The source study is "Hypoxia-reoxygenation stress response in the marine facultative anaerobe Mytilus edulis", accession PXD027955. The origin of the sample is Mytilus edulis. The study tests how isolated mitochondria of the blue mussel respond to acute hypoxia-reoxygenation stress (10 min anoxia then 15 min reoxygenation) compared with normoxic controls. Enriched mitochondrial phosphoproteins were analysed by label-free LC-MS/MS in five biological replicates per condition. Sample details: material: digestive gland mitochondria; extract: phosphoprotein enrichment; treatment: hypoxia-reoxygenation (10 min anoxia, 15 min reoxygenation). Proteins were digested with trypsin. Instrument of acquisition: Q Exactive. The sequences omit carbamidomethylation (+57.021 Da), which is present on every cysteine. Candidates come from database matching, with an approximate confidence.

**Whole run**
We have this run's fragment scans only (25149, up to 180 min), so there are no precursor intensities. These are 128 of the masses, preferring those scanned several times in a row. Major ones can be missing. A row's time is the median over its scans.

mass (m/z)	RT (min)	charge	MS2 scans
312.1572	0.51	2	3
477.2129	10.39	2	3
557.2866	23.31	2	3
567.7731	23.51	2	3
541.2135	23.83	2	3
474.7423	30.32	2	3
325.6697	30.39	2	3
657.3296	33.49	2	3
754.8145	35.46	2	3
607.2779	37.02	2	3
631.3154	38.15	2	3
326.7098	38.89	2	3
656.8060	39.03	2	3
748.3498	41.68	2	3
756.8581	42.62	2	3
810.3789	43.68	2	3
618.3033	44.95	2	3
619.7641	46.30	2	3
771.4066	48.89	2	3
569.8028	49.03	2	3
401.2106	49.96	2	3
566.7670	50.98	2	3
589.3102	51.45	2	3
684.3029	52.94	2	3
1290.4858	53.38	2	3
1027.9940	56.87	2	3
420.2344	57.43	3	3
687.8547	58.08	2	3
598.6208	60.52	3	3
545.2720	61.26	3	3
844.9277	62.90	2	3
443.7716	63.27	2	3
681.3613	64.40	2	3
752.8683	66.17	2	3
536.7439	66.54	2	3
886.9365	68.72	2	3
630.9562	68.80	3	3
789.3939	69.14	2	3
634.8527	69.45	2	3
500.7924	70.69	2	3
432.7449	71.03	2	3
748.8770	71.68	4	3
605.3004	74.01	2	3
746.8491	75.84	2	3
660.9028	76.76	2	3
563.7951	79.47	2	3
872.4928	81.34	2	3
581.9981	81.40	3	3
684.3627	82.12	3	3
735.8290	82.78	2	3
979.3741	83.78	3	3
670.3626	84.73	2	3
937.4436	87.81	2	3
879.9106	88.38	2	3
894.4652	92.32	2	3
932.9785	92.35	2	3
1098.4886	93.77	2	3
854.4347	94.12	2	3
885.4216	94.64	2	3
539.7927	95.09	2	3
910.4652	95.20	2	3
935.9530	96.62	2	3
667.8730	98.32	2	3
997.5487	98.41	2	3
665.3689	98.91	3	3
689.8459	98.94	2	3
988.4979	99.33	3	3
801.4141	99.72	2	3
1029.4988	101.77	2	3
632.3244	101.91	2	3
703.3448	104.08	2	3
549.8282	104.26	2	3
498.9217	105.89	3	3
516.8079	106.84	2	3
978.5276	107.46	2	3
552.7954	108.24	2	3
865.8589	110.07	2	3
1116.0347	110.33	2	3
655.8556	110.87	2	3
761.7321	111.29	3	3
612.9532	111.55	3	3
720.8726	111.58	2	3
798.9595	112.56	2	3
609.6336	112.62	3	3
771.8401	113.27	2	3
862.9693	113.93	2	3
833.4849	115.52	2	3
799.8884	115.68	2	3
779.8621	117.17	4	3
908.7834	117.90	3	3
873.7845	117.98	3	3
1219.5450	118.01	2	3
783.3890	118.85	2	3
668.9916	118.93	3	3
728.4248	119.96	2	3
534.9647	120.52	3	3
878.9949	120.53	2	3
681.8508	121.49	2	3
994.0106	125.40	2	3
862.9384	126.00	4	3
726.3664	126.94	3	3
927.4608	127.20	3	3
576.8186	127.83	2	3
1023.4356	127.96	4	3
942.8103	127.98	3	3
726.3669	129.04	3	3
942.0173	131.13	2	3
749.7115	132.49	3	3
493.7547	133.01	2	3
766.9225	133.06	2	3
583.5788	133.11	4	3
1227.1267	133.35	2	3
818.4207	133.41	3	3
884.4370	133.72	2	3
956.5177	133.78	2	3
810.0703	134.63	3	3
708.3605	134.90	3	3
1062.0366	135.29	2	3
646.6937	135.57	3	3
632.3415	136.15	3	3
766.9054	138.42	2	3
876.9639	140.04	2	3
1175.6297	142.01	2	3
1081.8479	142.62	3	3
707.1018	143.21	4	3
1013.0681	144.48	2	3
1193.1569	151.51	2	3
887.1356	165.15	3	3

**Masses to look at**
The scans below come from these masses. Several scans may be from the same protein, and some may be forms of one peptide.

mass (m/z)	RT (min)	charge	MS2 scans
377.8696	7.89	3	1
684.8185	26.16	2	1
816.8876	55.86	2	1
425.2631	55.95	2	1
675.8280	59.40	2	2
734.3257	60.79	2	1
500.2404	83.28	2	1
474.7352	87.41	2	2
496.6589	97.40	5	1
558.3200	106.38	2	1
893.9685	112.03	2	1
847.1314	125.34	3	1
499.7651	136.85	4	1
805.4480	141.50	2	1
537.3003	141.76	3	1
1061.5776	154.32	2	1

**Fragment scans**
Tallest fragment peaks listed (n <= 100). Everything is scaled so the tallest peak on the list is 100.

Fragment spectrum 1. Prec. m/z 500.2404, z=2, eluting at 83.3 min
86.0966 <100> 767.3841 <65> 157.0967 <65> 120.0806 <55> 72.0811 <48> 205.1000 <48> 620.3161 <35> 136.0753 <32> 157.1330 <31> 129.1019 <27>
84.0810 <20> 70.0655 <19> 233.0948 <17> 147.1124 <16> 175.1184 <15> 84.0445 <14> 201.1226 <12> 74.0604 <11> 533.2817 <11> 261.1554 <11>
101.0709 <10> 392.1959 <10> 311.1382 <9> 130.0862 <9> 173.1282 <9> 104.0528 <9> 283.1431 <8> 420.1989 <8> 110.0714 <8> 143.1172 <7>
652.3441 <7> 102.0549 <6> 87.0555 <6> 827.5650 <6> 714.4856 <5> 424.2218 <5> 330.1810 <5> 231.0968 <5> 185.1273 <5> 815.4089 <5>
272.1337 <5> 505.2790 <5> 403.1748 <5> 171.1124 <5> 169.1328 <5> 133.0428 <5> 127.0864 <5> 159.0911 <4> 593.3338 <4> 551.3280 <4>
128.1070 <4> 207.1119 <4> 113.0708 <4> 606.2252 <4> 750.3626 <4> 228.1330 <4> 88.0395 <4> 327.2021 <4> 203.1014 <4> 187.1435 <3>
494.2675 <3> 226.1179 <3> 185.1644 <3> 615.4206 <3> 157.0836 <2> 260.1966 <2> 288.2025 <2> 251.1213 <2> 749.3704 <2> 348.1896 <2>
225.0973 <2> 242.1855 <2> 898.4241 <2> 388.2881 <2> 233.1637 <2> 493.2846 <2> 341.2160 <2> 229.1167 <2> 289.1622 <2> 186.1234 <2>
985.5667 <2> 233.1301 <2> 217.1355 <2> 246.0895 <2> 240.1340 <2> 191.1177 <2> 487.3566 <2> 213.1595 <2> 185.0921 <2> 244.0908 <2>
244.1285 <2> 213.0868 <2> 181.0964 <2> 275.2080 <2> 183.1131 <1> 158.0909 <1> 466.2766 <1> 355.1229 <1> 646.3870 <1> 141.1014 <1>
Peptide: TMFSLMNR (confidence 0.99)
Protein: V-type proton ATPase subunit H (MEDL_20398, A0A8S3RBV9)
Ions assigned: 86.10: imm. L/I, 767.38: y6, 120.08: imm. F, 205.10: a2, 620.32: y5, 233.09: b2, 175.12: y1, 201.12: int(SL), 74.06: a1, 533.28: y4, 173.13: int(SL-CO), 104.05: imm. M, 420.20: y3, 87.06: imm. N, 330.18: int(FSL-H2O), 272.13: y2-NH3, 403.17: y3-NH3, 750.36: y6-NH3, 749.37: y6-H2O, 348.19: int(FSL), 898.42: y7, 289.16: y2, 246.09: int(MN), 183.11: int(SL-H2O), 158.09: y1-NH3

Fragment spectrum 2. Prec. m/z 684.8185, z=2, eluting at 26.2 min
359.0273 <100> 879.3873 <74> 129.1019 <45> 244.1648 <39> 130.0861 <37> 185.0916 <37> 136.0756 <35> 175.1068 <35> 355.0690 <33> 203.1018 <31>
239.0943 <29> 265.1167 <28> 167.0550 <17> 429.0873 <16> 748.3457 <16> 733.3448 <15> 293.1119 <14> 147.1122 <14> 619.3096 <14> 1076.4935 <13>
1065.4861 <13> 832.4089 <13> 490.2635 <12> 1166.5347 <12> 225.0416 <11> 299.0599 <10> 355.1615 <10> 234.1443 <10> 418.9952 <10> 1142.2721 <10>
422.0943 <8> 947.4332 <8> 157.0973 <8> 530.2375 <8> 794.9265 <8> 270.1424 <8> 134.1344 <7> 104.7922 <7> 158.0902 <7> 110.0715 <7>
Peptide: TTTSVMEEQQSK (confidence 0.99)
Protein: AADACL3_4 (MEDL_23449, A0A8S3RRH1)
Ions assigned: 879.39: b8, 129.10: y1-H2O, 130.09: y1-NH3, 185.09: b2-H2O, 175.11: a2, 203.10: b2, 748.35: y6, 147.11: y1, 619.31: y5, 1065.49: y9, 490.26: y4, 1166.53: y10, 234.14: y2

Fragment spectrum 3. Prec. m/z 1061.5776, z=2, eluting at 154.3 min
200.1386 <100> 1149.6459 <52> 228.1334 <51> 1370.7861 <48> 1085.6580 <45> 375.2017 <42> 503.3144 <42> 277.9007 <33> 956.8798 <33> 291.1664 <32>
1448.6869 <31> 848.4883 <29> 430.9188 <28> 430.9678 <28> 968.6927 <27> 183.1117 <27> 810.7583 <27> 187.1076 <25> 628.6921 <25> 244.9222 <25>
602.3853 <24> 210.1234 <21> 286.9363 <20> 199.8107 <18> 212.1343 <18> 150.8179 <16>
Peptide: QVFVDVDGISTIVM(ox)VLVGSK (confidence 0.90)
Protein: V-type proton ATPase subunit H (MEDL_20398, A0A8S3RBV9)
Ions assigned: 200.14: a2, 1149.65: y11, 228.13: b2, 1370.79: y14-CH4SO, 1085.66: y11-CH4SO, 375.20: b3, 503.31: y5, 291.17: y3, 848.49: y8, 602.39: y6, 210.12: b2-H2O

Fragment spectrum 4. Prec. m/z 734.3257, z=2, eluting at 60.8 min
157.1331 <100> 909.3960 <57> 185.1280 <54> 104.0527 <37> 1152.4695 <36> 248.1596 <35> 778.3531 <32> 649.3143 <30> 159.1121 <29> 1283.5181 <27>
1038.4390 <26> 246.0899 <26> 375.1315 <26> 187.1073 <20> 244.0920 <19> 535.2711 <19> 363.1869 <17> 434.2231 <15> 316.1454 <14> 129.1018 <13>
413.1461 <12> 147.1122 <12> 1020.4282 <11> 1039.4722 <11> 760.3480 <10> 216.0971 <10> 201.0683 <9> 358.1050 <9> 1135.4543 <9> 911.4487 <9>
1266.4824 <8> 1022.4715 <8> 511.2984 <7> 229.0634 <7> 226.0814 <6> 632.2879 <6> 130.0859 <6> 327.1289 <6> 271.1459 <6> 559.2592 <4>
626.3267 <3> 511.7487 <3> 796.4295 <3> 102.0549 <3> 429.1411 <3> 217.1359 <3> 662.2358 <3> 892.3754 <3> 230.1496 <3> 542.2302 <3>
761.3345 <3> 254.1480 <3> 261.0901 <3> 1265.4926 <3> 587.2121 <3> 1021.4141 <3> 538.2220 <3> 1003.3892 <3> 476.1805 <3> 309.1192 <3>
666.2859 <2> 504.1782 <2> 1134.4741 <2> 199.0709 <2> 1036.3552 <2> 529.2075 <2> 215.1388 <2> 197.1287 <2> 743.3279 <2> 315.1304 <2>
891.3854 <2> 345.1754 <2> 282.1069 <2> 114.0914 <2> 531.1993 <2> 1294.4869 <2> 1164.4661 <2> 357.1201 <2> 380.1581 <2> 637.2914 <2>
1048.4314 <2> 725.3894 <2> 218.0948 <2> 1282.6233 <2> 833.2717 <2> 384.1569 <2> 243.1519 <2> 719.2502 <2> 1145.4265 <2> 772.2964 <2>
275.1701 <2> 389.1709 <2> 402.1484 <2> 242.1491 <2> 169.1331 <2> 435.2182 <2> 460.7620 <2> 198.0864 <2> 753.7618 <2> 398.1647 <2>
Peptide: AIMNEMENTADTK (confidence 0.99)
Protein: F-ATPase gamma subunit (MEDL_4040, A0A8S3PYB2)
Ions assigned: 157.13: a2, 909.40: y8, 185.13: b2, 104.05: imm. M, 248.16: y2, 778.35: y7, 649.31: y6, 1283.52: y11, 1038.44: y9, 246.09: int(MN), 375.13: int(MNE), 244.09: int(NE), 535.27: y5, 363.19: y3, 434.22: y4, 129.10: y1-H2O, 147.11: y1, 1020.43: y9-H2O, 760.35: y7-H2O, 216.10: int(NT), 1135.45: y10-NH3, 226.08: int(NE-H2O), 632.29: y6-NH3, 130.09: y1-NH3, 102.05: imm. E, 892.38: y8-NH3, 230.15: y2-H2O, 542.23: b5-NH3, 761.33: y7-NH3, 261.09: int(EM), 1021.41: y9-NH3, 476.18: int(MENT), 504.18: int(NEME), 1134.47: y10-H2O, 891.39: y8-H2O, 345.18: y3-H2O, 357.12: int(MNE-H2O), 218.09: int(MN-CO), 198.09: int(NT-H2O)

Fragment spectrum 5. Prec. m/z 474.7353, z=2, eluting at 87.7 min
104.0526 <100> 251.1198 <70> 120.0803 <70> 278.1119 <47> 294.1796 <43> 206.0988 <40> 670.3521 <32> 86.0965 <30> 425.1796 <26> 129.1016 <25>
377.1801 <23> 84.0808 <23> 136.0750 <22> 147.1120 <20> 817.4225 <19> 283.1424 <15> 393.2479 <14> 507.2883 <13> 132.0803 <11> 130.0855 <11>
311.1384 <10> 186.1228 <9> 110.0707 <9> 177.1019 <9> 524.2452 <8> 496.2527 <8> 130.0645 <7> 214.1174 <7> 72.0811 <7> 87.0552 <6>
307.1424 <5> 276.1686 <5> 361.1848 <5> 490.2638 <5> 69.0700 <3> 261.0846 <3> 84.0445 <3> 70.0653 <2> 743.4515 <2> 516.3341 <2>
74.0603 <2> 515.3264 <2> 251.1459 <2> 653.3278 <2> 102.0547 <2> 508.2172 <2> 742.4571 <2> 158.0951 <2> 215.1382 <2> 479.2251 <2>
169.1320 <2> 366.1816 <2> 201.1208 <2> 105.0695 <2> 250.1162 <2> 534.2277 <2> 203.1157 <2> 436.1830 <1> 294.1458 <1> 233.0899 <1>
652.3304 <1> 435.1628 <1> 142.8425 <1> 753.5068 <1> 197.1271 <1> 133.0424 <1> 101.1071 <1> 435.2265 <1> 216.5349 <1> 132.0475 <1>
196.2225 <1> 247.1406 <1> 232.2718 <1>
Peptide: MFYNVFK (confidence 0.99)
Protein: F-ATPase gamma subunit (MEDL_4040, A0A8S3PYB2)
Ions assigned: 104.05: imm. M, 251.12: a2, 120.08: imm. F, 278.11: int(YN), 294.18: y2, 670.35: y5, 425.18: int(FYN), 129.10: y1-H2O, 377.18: int(YNV), 84.08: imm. K-NH3, 136.08: imm. Y, 147.11: y1, 817.42: y6, 283.14: int(FY-CO), 393.25: y3, 507.29: y4, 130.09: y1-NH3, 311.14: int(FY), 186.12: int(NV-CO), 524.25: int(FYNV), 214.12: int(NV), 72.08: imm. V, 87.06: imm. N, 276.17: y2-H2O, 361.18: int(NVF), 490.26: y4-NH3, 653.33: y5-NH3, 250.12: int(YN-CO), 101.11: imm. K, 247.14: int(VF)

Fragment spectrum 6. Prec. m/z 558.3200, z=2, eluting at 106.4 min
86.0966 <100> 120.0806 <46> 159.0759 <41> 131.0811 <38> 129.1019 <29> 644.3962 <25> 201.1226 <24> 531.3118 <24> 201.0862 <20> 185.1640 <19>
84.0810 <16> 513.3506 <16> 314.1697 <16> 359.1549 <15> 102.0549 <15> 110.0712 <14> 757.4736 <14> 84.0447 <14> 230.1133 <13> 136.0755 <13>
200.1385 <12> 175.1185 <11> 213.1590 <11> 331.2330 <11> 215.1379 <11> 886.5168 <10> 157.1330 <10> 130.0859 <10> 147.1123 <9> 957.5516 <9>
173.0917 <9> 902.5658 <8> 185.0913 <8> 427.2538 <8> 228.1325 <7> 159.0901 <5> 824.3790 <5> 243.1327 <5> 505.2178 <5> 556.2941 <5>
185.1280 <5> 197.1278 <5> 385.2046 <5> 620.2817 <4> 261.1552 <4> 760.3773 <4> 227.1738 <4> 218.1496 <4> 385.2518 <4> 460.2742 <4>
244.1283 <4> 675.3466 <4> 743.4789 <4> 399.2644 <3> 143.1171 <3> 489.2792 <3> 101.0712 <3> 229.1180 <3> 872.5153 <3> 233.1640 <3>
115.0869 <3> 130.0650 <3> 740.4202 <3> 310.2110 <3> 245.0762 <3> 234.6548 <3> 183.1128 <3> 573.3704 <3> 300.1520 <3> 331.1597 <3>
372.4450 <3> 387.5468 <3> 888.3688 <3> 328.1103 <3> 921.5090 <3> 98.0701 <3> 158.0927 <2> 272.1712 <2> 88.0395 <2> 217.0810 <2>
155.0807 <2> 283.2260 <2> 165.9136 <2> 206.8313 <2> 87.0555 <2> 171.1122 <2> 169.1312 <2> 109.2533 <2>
Peptide: SAAEIIAELAK (confidence 0.99)
Protein: DNAJC11 (MEDL_44053, A0A8S3TCL9)
Ions assigned: 86.10: imm. L/I, 159.08: b2, 131.08: a2, 129.10: y1-H2O, 644.40: y6, 201.12: y2-NH3, 531.31: y5, 201.09: int(AE), 84.08: imm. K-NH3, 314.17: int(AEI), 359.15: b4, 102.05: imm. E, 757.47: y7, 84.04: imm. E-H2O, 230.11: b3, 200.14: y2-H2O, 331.23: y3, 215.14: int(EI-CO), 886.52: y8, 157.13: int(IA-CO), 130.09: y1-NH3, 147.11: y1, 957.55: y9, 173.09: int(AE-CO), 427.25: int(AEII), 243.13: int(EI), 185.13: int(IA), 385.20: int(AAEI), 227.17: int(II), 218.15: y2, 460.27: y4, 331.16: a4

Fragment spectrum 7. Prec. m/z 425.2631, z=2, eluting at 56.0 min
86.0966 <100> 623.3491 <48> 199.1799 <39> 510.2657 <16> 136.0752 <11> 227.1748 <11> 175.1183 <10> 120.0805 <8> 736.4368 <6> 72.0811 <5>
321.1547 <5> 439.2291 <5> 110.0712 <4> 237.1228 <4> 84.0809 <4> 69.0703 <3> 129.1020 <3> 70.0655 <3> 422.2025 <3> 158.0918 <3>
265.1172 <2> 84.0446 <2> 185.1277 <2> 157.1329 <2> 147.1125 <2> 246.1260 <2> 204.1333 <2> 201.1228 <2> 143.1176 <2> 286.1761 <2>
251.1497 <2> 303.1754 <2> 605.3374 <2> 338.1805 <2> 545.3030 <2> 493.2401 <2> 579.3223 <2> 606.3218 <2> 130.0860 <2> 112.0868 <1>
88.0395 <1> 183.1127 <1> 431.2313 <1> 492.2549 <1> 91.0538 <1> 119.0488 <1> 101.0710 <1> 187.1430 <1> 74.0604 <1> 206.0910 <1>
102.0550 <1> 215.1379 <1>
Peptide: IILATYR (confidence 0.99)
Protein: V-type proton ATPase subunit H (MEDL_20398, A0A8S3RBV9)
Ions assigned: 86.10: imm. L/I, 623.35: y5, 199.18: a2, 510.27: y4, 136.08: imm. Y, 227.17: b2, 175.12: y1, 736.44: y6, 321.15: y2-NH3, 439.23: y3, 237.12: int(TY-CO), 422.20: y3-NH3, 158.09: y1-NH3, 265.12: int(TY), 185.13: int(LA), 157.13: int(LA-CO), 286.18: int(LAT), 303.18: y5-H2O 2+, 605.34: y5-H2O, 338.18: y2, 493.24: y4-NH3, 606.32: y5-NH3, 112.09: imm. R-NH3, 492.25: y4-H2O, 74.06: imm. T

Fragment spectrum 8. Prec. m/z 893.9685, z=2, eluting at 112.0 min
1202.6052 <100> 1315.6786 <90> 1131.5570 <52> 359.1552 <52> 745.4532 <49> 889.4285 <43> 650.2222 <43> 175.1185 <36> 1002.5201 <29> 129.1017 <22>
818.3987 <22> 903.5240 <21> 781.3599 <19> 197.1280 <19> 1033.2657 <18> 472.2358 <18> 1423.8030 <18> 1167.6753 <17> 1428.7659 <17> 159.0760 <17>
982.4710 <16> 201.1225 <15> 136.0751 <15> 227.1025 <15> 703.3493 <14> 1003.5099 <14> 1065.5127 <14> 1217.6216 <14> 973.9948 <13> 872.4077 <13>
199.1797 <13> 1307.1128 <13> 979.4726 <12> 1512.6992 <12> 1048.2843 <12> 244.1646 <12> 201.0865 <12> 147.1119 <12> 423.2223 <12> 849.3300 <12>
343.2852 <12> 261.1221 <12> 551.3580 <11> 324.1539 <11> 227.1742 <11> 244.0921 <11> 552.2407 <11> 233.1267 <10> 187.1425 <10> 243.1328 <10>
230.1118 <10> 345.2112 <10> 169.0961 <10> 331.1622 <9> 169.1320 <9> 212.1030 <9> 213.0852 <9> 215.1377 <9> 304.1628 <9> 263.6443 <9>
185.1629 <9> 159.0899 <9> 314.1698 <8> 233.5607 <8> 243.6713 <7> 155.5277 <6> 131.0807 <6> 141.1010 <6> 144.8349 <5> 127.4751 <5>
Against scan 6, this peptide measures about 671.30 Da heavier. Recurring here: that scan's b2, b3 and b4. Moved by the same mass: that scan's y1 to 818.40 (y6 here), y2 to 889.43 (y7 here), y3 to 1002.52 (y8 here), y4 to 1131.56 (y9 here), y5 to 1202.61 (y10 here).
Peptide: SAAEIIAELAKQEEER (confidence 0.90)
Protein: DNAJC11 (MEDL_44053, A0A8S3TCL9)
Ions assigned: 1202.61: y10, 1315.68: y11, 1131.56: y9, 359.16: b4, 889.43: y7, 175.12: y1, 1002.52: y8, 818.40: y6, 472.24: b5, 1428.77: y12, 159.08: b2, 872.41: y7-NH3, 199.18: int(II-CO), 201.09: int(AE), 227.17: int(II), 243.13: int(EI), 230.11: b3, 331.16: a4, 212.10: b3-H2O, 215.14: int(EI-CO), 304.16: y2, 314.17: int(AEI), 131.08: a2

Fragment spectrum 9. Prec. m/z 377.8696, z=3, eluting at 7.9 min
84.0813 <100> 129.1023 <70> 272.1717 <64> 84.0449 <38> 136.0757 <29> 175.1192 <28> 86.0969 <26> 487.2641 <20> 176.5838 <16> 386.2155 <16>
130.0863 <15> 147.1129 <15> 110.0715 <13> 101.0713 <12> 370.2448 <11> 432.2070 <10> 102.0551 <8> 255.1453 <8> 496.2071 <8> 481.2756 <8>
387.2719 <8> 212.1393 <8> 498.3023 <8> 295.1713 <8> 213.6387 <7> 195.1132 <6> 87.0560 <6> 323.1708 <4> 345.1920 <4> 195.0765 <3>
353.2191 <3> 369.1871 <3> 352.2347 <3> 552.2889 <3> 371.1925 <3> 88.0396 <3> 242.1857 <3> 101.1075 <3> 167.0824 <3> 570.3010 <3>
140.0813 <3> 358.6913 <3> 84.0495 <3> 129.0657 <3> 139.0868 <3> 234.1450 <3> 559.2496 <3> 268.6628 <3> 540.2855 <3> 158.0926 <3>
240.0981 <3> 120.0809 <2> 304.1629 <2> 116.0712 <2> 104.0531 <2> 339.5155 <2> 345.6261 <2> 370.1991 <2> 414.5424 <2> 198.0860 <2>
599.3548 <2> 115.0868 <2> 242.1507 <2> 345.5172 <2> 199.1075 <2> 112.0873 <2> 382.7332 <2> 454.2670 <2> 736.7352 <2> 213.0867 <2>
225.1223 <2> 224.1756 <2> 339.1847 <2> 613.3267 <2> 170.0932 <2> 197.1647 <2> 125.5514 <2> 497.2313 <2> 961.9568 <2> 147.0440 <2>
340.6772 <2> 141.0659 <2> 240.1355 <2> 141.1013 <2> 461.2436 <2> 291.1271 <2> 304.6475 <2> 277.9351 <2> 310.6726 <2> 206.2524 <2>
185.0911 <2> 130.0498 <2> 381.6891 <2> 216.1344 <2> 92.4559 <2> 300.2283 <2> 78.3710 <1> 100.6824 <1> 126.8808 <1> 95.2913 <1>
Peptide: KLQQM(ox)TNPR (confidence 0.99)
Protein: DNAJC11 (MEDL_44053, A0A8S3TCL9)
Ions assigned: 84.08: imm. K-NH3, 272.17: y2, 84.04: imm. Q-NH3, 175.12: y1, 86.10: imm. L/I, 487.26: y4, 386.22: y3, 101.07: imm. Q, 370.24: b3, 255.15: y2-NH3, 481.28: b4-NH3, 498.30: b4, 87.06: imm. N, 323.17: b5 2+, 353.22: b3-NH3, 369.19: y3-NH3, 352.23: b3-H2O, 242.19: b2, 101.11: a1, 570.30: y5-CH4SO, 158.09: y1-NH3, 104.05: imm. M, 112.09: imm. R-NH3, 224.18: b2-H2O

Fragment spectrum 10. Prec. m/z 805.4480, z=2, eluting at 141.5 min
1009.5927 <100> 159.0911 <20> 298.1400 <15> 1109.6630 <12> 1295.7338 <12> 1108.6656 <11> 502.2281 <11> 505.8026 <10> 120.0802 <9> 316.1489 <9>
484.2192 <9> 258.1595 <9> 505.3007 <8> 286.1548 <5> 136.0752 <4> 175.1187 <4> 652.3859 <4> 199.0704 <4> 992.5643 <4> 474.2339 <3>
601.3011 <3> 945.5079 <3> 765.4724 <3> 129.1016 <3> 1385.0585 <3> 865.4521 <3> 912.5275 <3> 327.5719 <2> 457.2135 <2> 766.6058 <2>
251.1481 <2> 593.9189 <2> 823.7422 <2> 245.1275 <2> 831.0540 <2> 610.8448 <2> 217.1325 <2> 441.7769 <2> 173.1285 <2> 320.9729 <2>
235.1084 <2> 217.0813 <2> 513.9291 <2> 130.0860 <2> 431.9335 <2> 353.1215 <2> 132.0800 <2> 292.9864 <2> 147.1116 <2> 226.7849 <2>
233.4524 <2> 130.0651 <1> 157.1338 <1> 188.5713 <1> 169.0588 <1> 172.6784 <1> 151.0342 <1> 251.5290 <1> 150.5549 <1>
Peptide: ESVWVPFLHLLNR (confidence 0.99)
Protein: V-type proton ATPase subunit H (MEDL_20398, A0A8S3RBV9)
Ions assigned: 1009.59: y8, 159.09: imm. W, 298.14: b3-H2O, 1109.66: y9 M+1, 1108.67: y9, 502.23: b4, 120.08: imm. F, 316.15: b3, 484.22: b4-H2O, 258.16: int(VW-CO), 505.30: y8 2+, 286.15: int(VW), 175.12: y1, 652.39: y5, 199.07: b2-H2O, 992.56: y8-NH3, 474.23: a4, 601.30: b5, 765.47: y6, 251.15: int(LH), 245.13: int(PF), 217.13: int(PF-CO), 217.08: b2

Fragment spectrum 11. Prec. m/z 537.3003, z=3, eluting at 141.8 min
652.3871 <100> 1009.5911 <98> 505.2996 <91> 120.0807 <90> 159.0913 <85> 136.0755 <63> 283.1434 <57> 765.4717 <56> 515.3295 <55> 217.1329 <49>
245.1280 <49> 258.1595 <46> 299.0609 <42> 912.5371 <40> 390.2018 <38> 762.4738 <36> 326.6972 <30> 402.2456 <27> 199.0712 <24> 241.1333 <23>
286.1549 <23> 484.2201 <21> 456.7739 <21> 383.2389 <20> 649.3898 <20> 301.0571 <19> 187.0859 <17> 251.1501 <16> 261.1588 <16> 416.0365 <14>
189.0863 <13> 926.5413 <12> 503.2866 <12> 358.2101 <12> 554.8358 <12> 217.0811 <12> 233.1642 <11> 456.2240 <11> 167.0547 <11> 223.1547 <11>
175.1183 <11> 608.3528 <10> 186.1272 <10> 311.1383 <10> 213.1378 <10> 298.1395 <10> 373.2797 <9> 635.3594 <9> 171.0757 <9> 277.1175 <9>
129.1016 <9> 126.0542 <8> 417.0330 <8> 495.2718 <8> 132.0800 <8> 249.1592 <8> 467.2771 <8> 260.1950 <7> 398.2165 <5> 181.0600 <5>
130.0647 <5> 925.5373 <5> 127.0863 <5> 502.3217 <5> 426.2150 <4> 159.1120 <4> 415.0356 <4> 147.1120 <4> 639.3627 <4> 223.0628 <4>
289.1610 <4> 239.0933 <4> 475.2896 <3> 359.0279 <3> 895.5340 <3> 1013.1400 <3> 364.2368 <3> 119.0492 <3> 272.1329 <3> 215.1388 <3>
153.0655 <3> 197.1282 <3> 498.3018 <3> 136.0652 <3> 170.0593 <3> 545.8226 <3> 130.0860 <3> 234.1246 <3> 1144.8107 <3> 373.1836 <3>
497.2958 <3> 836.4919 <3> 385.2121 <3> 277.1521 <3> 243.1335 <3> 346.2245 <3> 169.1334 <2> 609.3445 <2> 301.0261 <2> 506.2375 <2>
Same neutral mass as scan 10, in a different charge state and at about the same time. The peaks in common include scan 10's b2, y1, y5, y6, y8 and y8 2+.
Peptide: ESVWVPFLHLLNR (confidence 0.99)
Protein: V-type proton ATPase subunit H (MEDL_20398, A0A8S3RBV9)
Ions assigned: 652.39: y5, 1009.59: y8, 505.30: y8 2+, 120.08: imm. F, 159.09: imm. W, 765.47: y6, 515.33: y4, 217.13: int(PF-CO), 245.13: int(PF), 258.16: int(VW-CO), 912.54: y7, 326.70: y5 2+, 402.25: y3, 199.07: b2-H2O, 286.15: int(VW), 484.22: b4-H2O, 456.77: y7 2+, 383.24: y6 2+, 251.15: int(LH), 261.16: int(FL), 189.09: a2, 358.21: int(PFL), 554.84: y9 2+, 217.08: b2, 233.16: int(FL-CO), 223.15: int(LH-CO), 175.12: y1, 608.35: int(PFLHL), 298.14: b3-H2O, 635.36: y5-NH3, 495.27: int(PFLH), 398.22: int(FLH), 639.36: y10-NH3 2+, 289.16: y2, 272.13: y2-NH3, 197.13: int(VP), 498.30: y4-NH3, 373.18: int(SVW), 169.13: int(VP-CO)
Probably mixed in: FYLFELLK (2+, m/z 536.81): 147.11: y1, 260.20: y2, 311.14: b2, 373.28: y3, 502.32: y4, 649.39: y5, 762.47: y6, 925.54: y7

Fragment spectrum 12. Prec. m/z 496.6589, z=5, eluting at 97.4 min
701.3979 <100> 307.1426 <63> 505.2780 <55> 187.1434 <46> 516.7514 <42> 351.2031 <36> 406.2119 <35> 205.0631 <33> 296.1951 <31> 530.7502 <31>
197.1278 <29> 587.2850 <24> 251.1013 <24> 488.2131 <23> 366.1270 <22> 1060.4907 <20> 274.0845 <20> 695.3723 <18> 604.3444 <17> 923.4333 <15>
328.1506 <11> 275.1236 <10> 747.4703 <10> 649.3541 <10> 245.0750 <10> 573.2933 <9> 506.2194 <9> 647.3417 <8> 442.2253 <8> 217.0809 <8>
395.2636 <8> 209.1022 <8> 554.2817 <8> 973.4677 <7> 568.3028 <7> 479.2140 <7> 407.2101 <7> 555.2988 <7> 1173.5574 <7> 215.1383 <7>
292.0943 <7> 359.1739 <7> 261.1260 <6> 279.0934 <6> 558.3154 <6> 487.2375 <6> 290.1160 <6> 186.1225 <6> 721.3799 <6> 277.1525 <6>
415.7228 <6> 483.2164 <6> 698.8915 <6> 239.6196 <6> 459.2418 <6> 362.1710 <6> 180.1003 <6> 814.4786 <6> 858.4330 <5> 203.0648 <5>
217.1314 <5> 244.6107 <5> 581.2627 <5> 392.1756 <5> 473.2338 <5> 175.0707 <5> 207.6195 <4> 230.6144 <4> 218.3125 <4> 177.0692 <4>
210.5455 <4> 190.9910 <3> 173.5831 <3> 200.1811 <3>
Peptide: TIM(ox)GSVSDYLVHHAHIPVVVCK picked at isotope +1 (confidence 0.90)
Protein: UspA domain-containing protein (MEDL_42557, A0A8S3TL51)
Ions assigned: 701.40: y6, 307.14: y2, 505.28: y4, 187.14: a2, 351.20: y6 2+, 406.21: y3, 205.06: int(M(ox)G), 296.20: int(PVV), 197.13: b2-H2O, 587.29: b6-H2O, 488.21: b5-H2O, 366.13: int(SDY), 274.08: int(M(ox)GS-H2O), 604.34: y5, 275.12: int(HH), 506.22: b5, 442.23: b5-CH4SO, 395.26: int(PVVV), 209.10: int(HA), 479.21: int(SDYL), 215.14: b2, 292.09: int(M(ox)GS), 359.17: int(VVC), 261.13: int(IM(ox)), 290.12: y2-NH3, 277.15: int(YL), 483.22: int(HHAH), 459.24: int(HAHI), 362.17: b3, 814.48: y7, 203.06: int(SD), 175.07: int(SD-CO), 177.07: int(M(ox)G-CO)

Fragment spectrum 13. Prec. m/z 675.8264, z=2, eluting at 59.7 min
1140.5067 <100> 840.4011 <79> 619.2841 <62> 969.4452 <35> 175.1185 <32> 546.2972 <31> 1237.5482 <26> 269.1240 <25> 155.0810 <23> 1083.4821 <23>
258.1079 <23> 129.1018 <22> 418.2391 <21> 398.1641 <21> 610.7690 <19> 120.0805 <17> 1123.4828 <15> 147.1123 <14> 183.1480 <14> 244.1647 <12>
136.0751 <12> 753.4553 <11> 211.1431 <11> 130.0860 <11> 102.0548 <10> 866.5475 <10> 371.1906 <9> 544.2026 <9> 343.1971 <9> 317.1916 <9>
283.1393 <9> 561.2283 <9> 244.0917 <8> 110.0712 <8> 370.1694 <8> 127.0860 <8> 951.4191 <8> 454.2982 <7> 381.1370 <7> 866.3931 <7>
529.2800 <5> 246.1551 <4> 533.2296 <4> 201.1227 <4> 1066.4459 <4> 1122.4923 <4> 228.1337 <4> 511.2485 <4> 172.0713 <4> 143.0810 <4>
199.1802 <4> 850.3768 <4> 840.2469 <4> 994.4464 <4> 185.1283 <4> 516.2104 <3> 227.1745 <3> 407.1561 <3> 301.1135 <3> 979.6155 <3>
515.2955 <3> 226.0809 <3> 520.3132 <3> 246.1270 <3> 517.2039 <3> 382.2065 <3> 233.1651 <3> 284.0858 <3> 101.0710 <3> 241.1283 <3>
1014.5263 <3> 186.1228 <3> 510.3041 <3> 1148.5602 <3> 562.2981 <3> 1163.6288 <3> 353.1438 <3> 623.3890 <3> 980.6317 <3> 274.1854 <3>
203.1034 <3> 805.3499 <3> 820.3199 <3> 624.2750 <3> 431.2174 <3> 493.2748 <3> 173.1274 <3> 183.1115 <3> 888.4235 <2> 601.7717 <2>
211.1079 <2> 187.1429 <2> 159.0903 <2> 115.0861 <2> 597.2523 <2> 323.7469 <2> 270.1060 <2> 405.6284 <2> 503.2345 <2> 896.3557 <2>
Peptide: LPGNEYMQTAAR (confidence 0.99)
Protein: V-type proton ATPase subunit H (MEDL_20398, A0A8S3RBV9)
Ions assigned: 1140.51: y10, 840.40: y7, 619.28: y11 2+, 969.45: y8, 175.12: y1, 546.30: y5, 1237.55: y11, 269.12: int(PGN), 155.08: int(PG), 1083.48: y9, 418.24: y4, 398.16: int(PGNE), 610.77: y11-NH3 2+, 1123.48: y10-NH3, 183.15: a2, 136.08: imm. Y, 211.14: b2, 102.05: imm. E, 317.19: y3, 561.23: int(PGNEY), 244.09: int(NE), 127.09: int(PG-CO), 246.16: y2, 1122.49: y10-H2O, 511.25: b5, 172.07: int(GN), 143.08: int(AA), 407.16: int(NEY), 301.11: int(GNE), 226.08: int(NE-H2O), 382.21: b4, 101.07: imm. Q, 805.35: b7, 115.09: int(AA-CO)

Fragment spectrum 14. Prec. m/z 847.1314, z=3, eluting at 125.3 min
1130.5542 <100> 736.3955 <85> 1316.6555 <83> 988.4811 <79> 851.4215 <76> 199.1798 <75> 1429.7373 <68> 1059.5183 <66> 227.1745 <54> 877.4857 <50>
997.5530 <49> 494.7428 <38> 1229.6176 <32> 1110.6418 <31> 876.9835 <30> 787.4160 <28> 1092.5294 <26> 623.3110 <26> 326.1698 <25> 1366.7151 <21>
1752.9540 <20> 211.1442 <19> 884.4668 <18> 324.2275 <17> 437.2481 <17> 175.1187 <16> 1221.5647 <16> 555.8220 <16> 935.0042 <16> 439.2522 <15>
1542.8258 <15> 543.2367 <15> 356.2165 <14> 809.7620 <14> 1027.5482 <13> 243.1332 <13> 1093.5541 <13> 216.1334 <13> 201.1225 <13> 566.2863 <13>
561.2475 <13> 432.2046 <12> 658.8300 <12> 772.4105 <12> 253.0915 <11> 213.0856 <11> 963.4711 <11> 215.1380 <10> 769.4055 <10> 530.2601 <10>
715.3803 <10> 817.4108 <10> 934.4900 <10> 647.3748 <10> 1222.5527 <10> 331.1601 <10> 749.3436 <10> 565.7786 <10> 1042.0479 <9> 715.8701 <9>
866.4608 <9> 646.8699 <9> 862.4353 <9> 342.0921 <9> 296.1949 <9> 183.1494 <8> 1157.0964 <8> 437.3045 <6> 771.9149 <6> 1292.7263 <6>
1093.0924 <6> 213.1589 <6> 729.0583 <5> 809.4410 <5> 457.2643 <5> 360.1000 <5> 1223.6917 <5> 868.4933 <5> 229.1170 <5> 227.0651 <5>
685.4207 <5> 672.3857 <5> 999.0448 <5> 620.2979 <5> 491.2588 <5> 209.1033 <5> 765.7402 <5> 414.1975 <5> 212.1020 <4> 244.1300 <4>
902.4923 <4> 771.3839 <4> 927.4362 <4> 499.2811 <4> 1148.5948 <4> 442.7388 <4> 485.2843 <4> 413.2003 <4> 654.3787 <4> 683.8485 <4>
Peptide: LLETSKDPLILSVAAHDLGEYVR (confidence 0.99)
Protein: V-type proton ATPase subunit H (MEDL_20398, A0A8S3RBV9)
Ions assigned: 1130.55: y10, 736.40: y6, 1316.66: y12, 988.48: y8, 851.42: y7, 199.18: a2, 1429.74: y13, 1059.52: y9, 227.17: b2, 877.49: y16 2+ M+1, 997.55: b9, 494.74: y8 2+, 1229.62: y11, 1110.64: b10, 876.98: y16 2+, 787.42: b7, 623.31: y5, 326.17: int(DPL), 1752.95: y16, 211.14: int(PL), 884.47: b8, 324.23: int(PLI), 437.25: y3, 175.12: y1, 555.82: b10 2+, 439.25: b4-H2O, 1542.83: y14, 356.22: b3, 243.13: int(LE), 216.13: int(SK), 201.12: int(LS), 566.29: y4, 432.20: int(TSKD), 658.83: y12 2+, 253.09: int(HD), 213.09: int(DP), 215.14: int(LE-CO), 769.41: b7-H2O, 530.26: y9 2+, 715.38: y13 2+, 934.49: y17 2+, 647.37: b12-H2O 2+ M+1, 331.16: int(SKD), 565.78: y10 2+, 1042.05: y19 2+, 866.46: b8-H2O, 646.87: b12-H2O 2+, 183.15: int(PL-CO), 1157.10: y21 2+, 771.91: y14 2+, 1292.73: b12-H2O, 457.26: b4, 229.12: int(DL), 672.39: b6, 209.10: int(AH), 244.13: int(KD), 902.49: b17 2+, 499.28: b9 2+, 1148.59: y21-NH3 2+, 442.74: b8 2+, 654.38: b6-H2O

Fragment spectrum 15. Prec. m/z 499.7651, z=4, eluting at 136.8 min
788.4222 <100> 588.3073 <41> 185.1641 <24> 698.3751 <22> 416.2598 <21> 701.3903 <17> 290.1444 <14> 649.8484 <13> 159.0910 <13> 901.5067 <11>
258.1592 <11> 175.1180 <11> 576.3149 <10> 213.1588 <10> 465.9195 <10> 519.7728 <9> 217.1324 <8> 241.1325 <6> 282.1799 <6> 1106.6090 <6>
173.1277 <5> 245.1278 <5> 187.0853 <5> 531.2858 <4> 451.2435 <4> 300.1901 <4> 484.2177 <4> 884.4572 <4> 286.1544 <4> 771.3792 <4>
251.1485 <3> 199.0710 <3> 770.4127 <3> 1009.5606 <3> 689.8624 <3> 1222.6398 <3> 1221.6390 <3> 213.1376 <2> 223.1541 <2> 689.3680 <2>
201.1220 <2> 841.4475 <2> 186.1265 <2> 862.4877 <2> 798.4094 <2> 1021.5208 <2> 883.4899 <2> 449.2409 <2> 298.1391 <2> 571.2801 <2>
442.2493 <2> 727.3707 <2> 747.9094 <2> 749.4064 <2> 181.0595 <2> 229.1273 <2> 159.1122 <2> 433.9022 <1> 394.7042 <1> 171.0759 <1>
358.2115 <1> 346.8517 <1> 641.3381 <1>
Compared with scan 11, this peptide measures about 386.15 Da heavier. Recurring here: scan 11's y1. Shifted by that mass, divided by the ion's charge: scan 11's y5 2+ to 519.77 (y8 2+ here), y6 2+ to 576.31 (y9 2+ here), y7 2+ to 649.85 (y10 2+ here), y8 2+ to 698.38 (y11 2+ here), y9 2+ to 747.91 (y12 2+ here).
Peptide: ESVWVPFLHLLNRDDR (confidence 0.99)
Protein: V-type proton ATPase subunit H (MEDL_20398, A0A8S3RBV9)
Ions assigned: 698.38: y11 2+, 290.14: y2, 649.85: y10 2+, 159.09: imm. W, 175.12: y1, 576.31: y9 2+, 465.92: y11 3+, 519.77: y8 2+, 451.24: y7 2+, 484.22: b4-H2O, 884.46: y7-NH3, 199.07: b2-H2O, 689.86: y11-NH3 2+, 689.37: y11-H2O 2+, 1021.52: y8-NH3, 298.14: b3-H2O, 747.91: y12 2+, 394.70: y6 2+, 358.21: int(PFL), 346.85: y8 3+, 641.34: y10-NH3 2+

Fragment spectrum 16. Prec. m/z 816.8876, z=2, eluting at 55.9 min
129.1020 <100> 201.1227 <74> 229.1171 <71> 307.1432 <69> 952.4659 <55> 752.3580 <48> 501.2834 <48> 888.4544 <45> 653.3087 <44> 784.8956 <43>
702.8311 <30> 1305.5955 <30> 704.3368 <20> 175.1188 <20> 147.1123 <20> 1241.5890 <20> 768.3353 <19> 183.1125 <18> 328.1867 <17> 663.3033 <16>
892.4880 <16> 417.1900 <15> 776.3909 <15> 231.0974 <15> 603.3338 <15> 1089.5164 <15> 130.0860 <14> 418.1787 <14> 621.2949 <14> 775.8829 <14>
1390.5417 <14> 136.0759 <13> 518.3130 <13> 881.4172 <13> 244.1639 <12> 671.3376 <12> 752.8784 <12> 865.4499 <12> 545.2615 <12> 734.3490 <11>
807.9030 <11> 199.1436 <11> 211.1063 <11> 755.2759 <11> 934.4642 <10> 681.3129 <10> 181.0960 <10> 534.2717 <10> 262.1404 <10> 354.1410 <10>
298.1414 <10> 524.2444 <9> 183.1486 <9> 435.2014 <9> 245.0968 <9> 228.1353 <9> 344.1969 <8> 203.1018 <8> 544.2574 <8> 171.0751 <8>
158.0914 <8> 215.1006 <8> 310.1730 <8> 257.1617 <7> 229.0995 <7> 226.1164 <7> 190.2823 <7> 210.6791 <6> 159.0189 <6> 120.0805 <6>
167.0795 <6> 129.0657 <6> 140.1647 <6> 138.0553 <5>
Peptide: EVVTDHALSM(ox)VQCK (confidence 0.99)
Protein: V-type proton ATPase subunit H (MEDL_20398, A0A8S3RBV9)
Ions assigned: 129.10: y1-H2O, 201.12: a2, 229.12: b2, 307.14: y2, 952.47: b9, 752.36: b7, 888.45: y8-CH4SO, 653.31: y11 2+, 702.83: y12 2+, 1305.60: y11, 704.34: y6-CH4SO, 147.11: y1, 1241.59: y11-CH4SO, 768.34: y6, 328.19: b3, 663.30: b6-H2O, 417.19: y3-H2O, 1089.52: y9, 130.09: y1-NH3, 418.18: y3-NH3, 881.42: y7, 865.45: b8, 545.26: y9 2+, 734.35: b7-H2O, 199.14: int(VV), 211.11: b2-H2O, 934.46: b9-H2O, 681.31: b6, 534.27: y4, 354.14: int(TDH), 435.20: y3, 228.14: int(VQ), 544.26: b5, 310.17: b3-H2O

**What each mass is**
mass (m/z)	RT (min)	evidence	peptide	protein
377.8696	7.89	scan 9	KLQQM(ox)TNPR	DNAJC11 (A0A8S3TCL9)
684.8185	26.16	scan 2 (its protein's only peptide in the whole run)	TTTSVMEEQQSK	AADACL3_4 (A0A8S3RRH1) (rests on one peptide)
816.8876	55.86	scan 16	EVVTDHALSM(ox)VQCK	V-type proton ATPase subunit H (A0A8S3RBV9)
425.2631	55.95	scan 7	IILATYR	V-type proton ATPase subunit H (A0A8S3RBV9)
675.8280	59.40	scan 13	LPGNEYMQTAAR	V-type proton ATPase subunit H (A0A8S3RBV9)
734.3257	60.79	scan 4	AIMNEMENTADTK	F-ATPase gamma subunit (A0A8S3PYB2)
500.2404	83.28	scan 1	TMFSLMNR	V-type proton ATPase subunit H (A0A8S3RBV9)
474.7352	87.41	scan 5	MFYNVFK	F-ATPase gamma subunit (A0A8S3PYB2)
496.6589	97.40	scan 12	TIM(ox)GSVSDYLVHHAHIPVVVCK picked at isotope +1	UspA domain-containing protein (A0A8S3TL51)
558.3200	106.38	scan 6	SAAEIIAELAK	DNAJC11 (A0A8S3TCL9)
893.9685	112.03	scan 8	SAAEIIAELAKQEEER	DNAJC11 (A0A8S3TCL9)
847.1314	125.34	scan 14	LLETSKDPLILSVAAHDLGEYVR	V-type proton ATPase subunit H (A0A8S3RBV9)
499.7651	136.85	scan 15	ESVWVPFLHLLNRDDR	V-type proton ATPase subunit H (A0A8S3RBV9)
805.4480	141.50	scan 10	ESVWVPFLHLLNR	V-type proton ATPase subunit H (A0A8S3RBV9)
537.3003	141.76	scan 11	ESVWVPFLHLLNR	V-type proton ATPase subunit H (A0A8S3RBV9)
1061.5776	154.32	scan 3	QVFVDVDGISTIVM(ox)VLVGSK	V-type proton ATPase subunit H (A0A8S3RBV9)

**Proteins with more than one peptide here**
- Scans 1, 3, 7, 10, 11, 13, 14, 15 and 16: 8 peptides of V-type proton ATPase subunit H (MEDL_20398, A0A8S3RBV9). These scans cover residues 84-91, 113-128, 167-178, 191-210, 260-266, 276-289 and 373-395 of its 464 residues.
- Scans 4 and 5: 2 peptides of F-ATPase gamma subunit (MEDL_4040, A0A8S3PYB2). These scans cover residues 93-105 and 161-167 of its 273 residues.
- Scans 6, 8 and 9: 3 peptides of DNAJC11 (MEDL_44053, A0A8S3TCL9). These scans cover residues 99-123 of its 542 residues.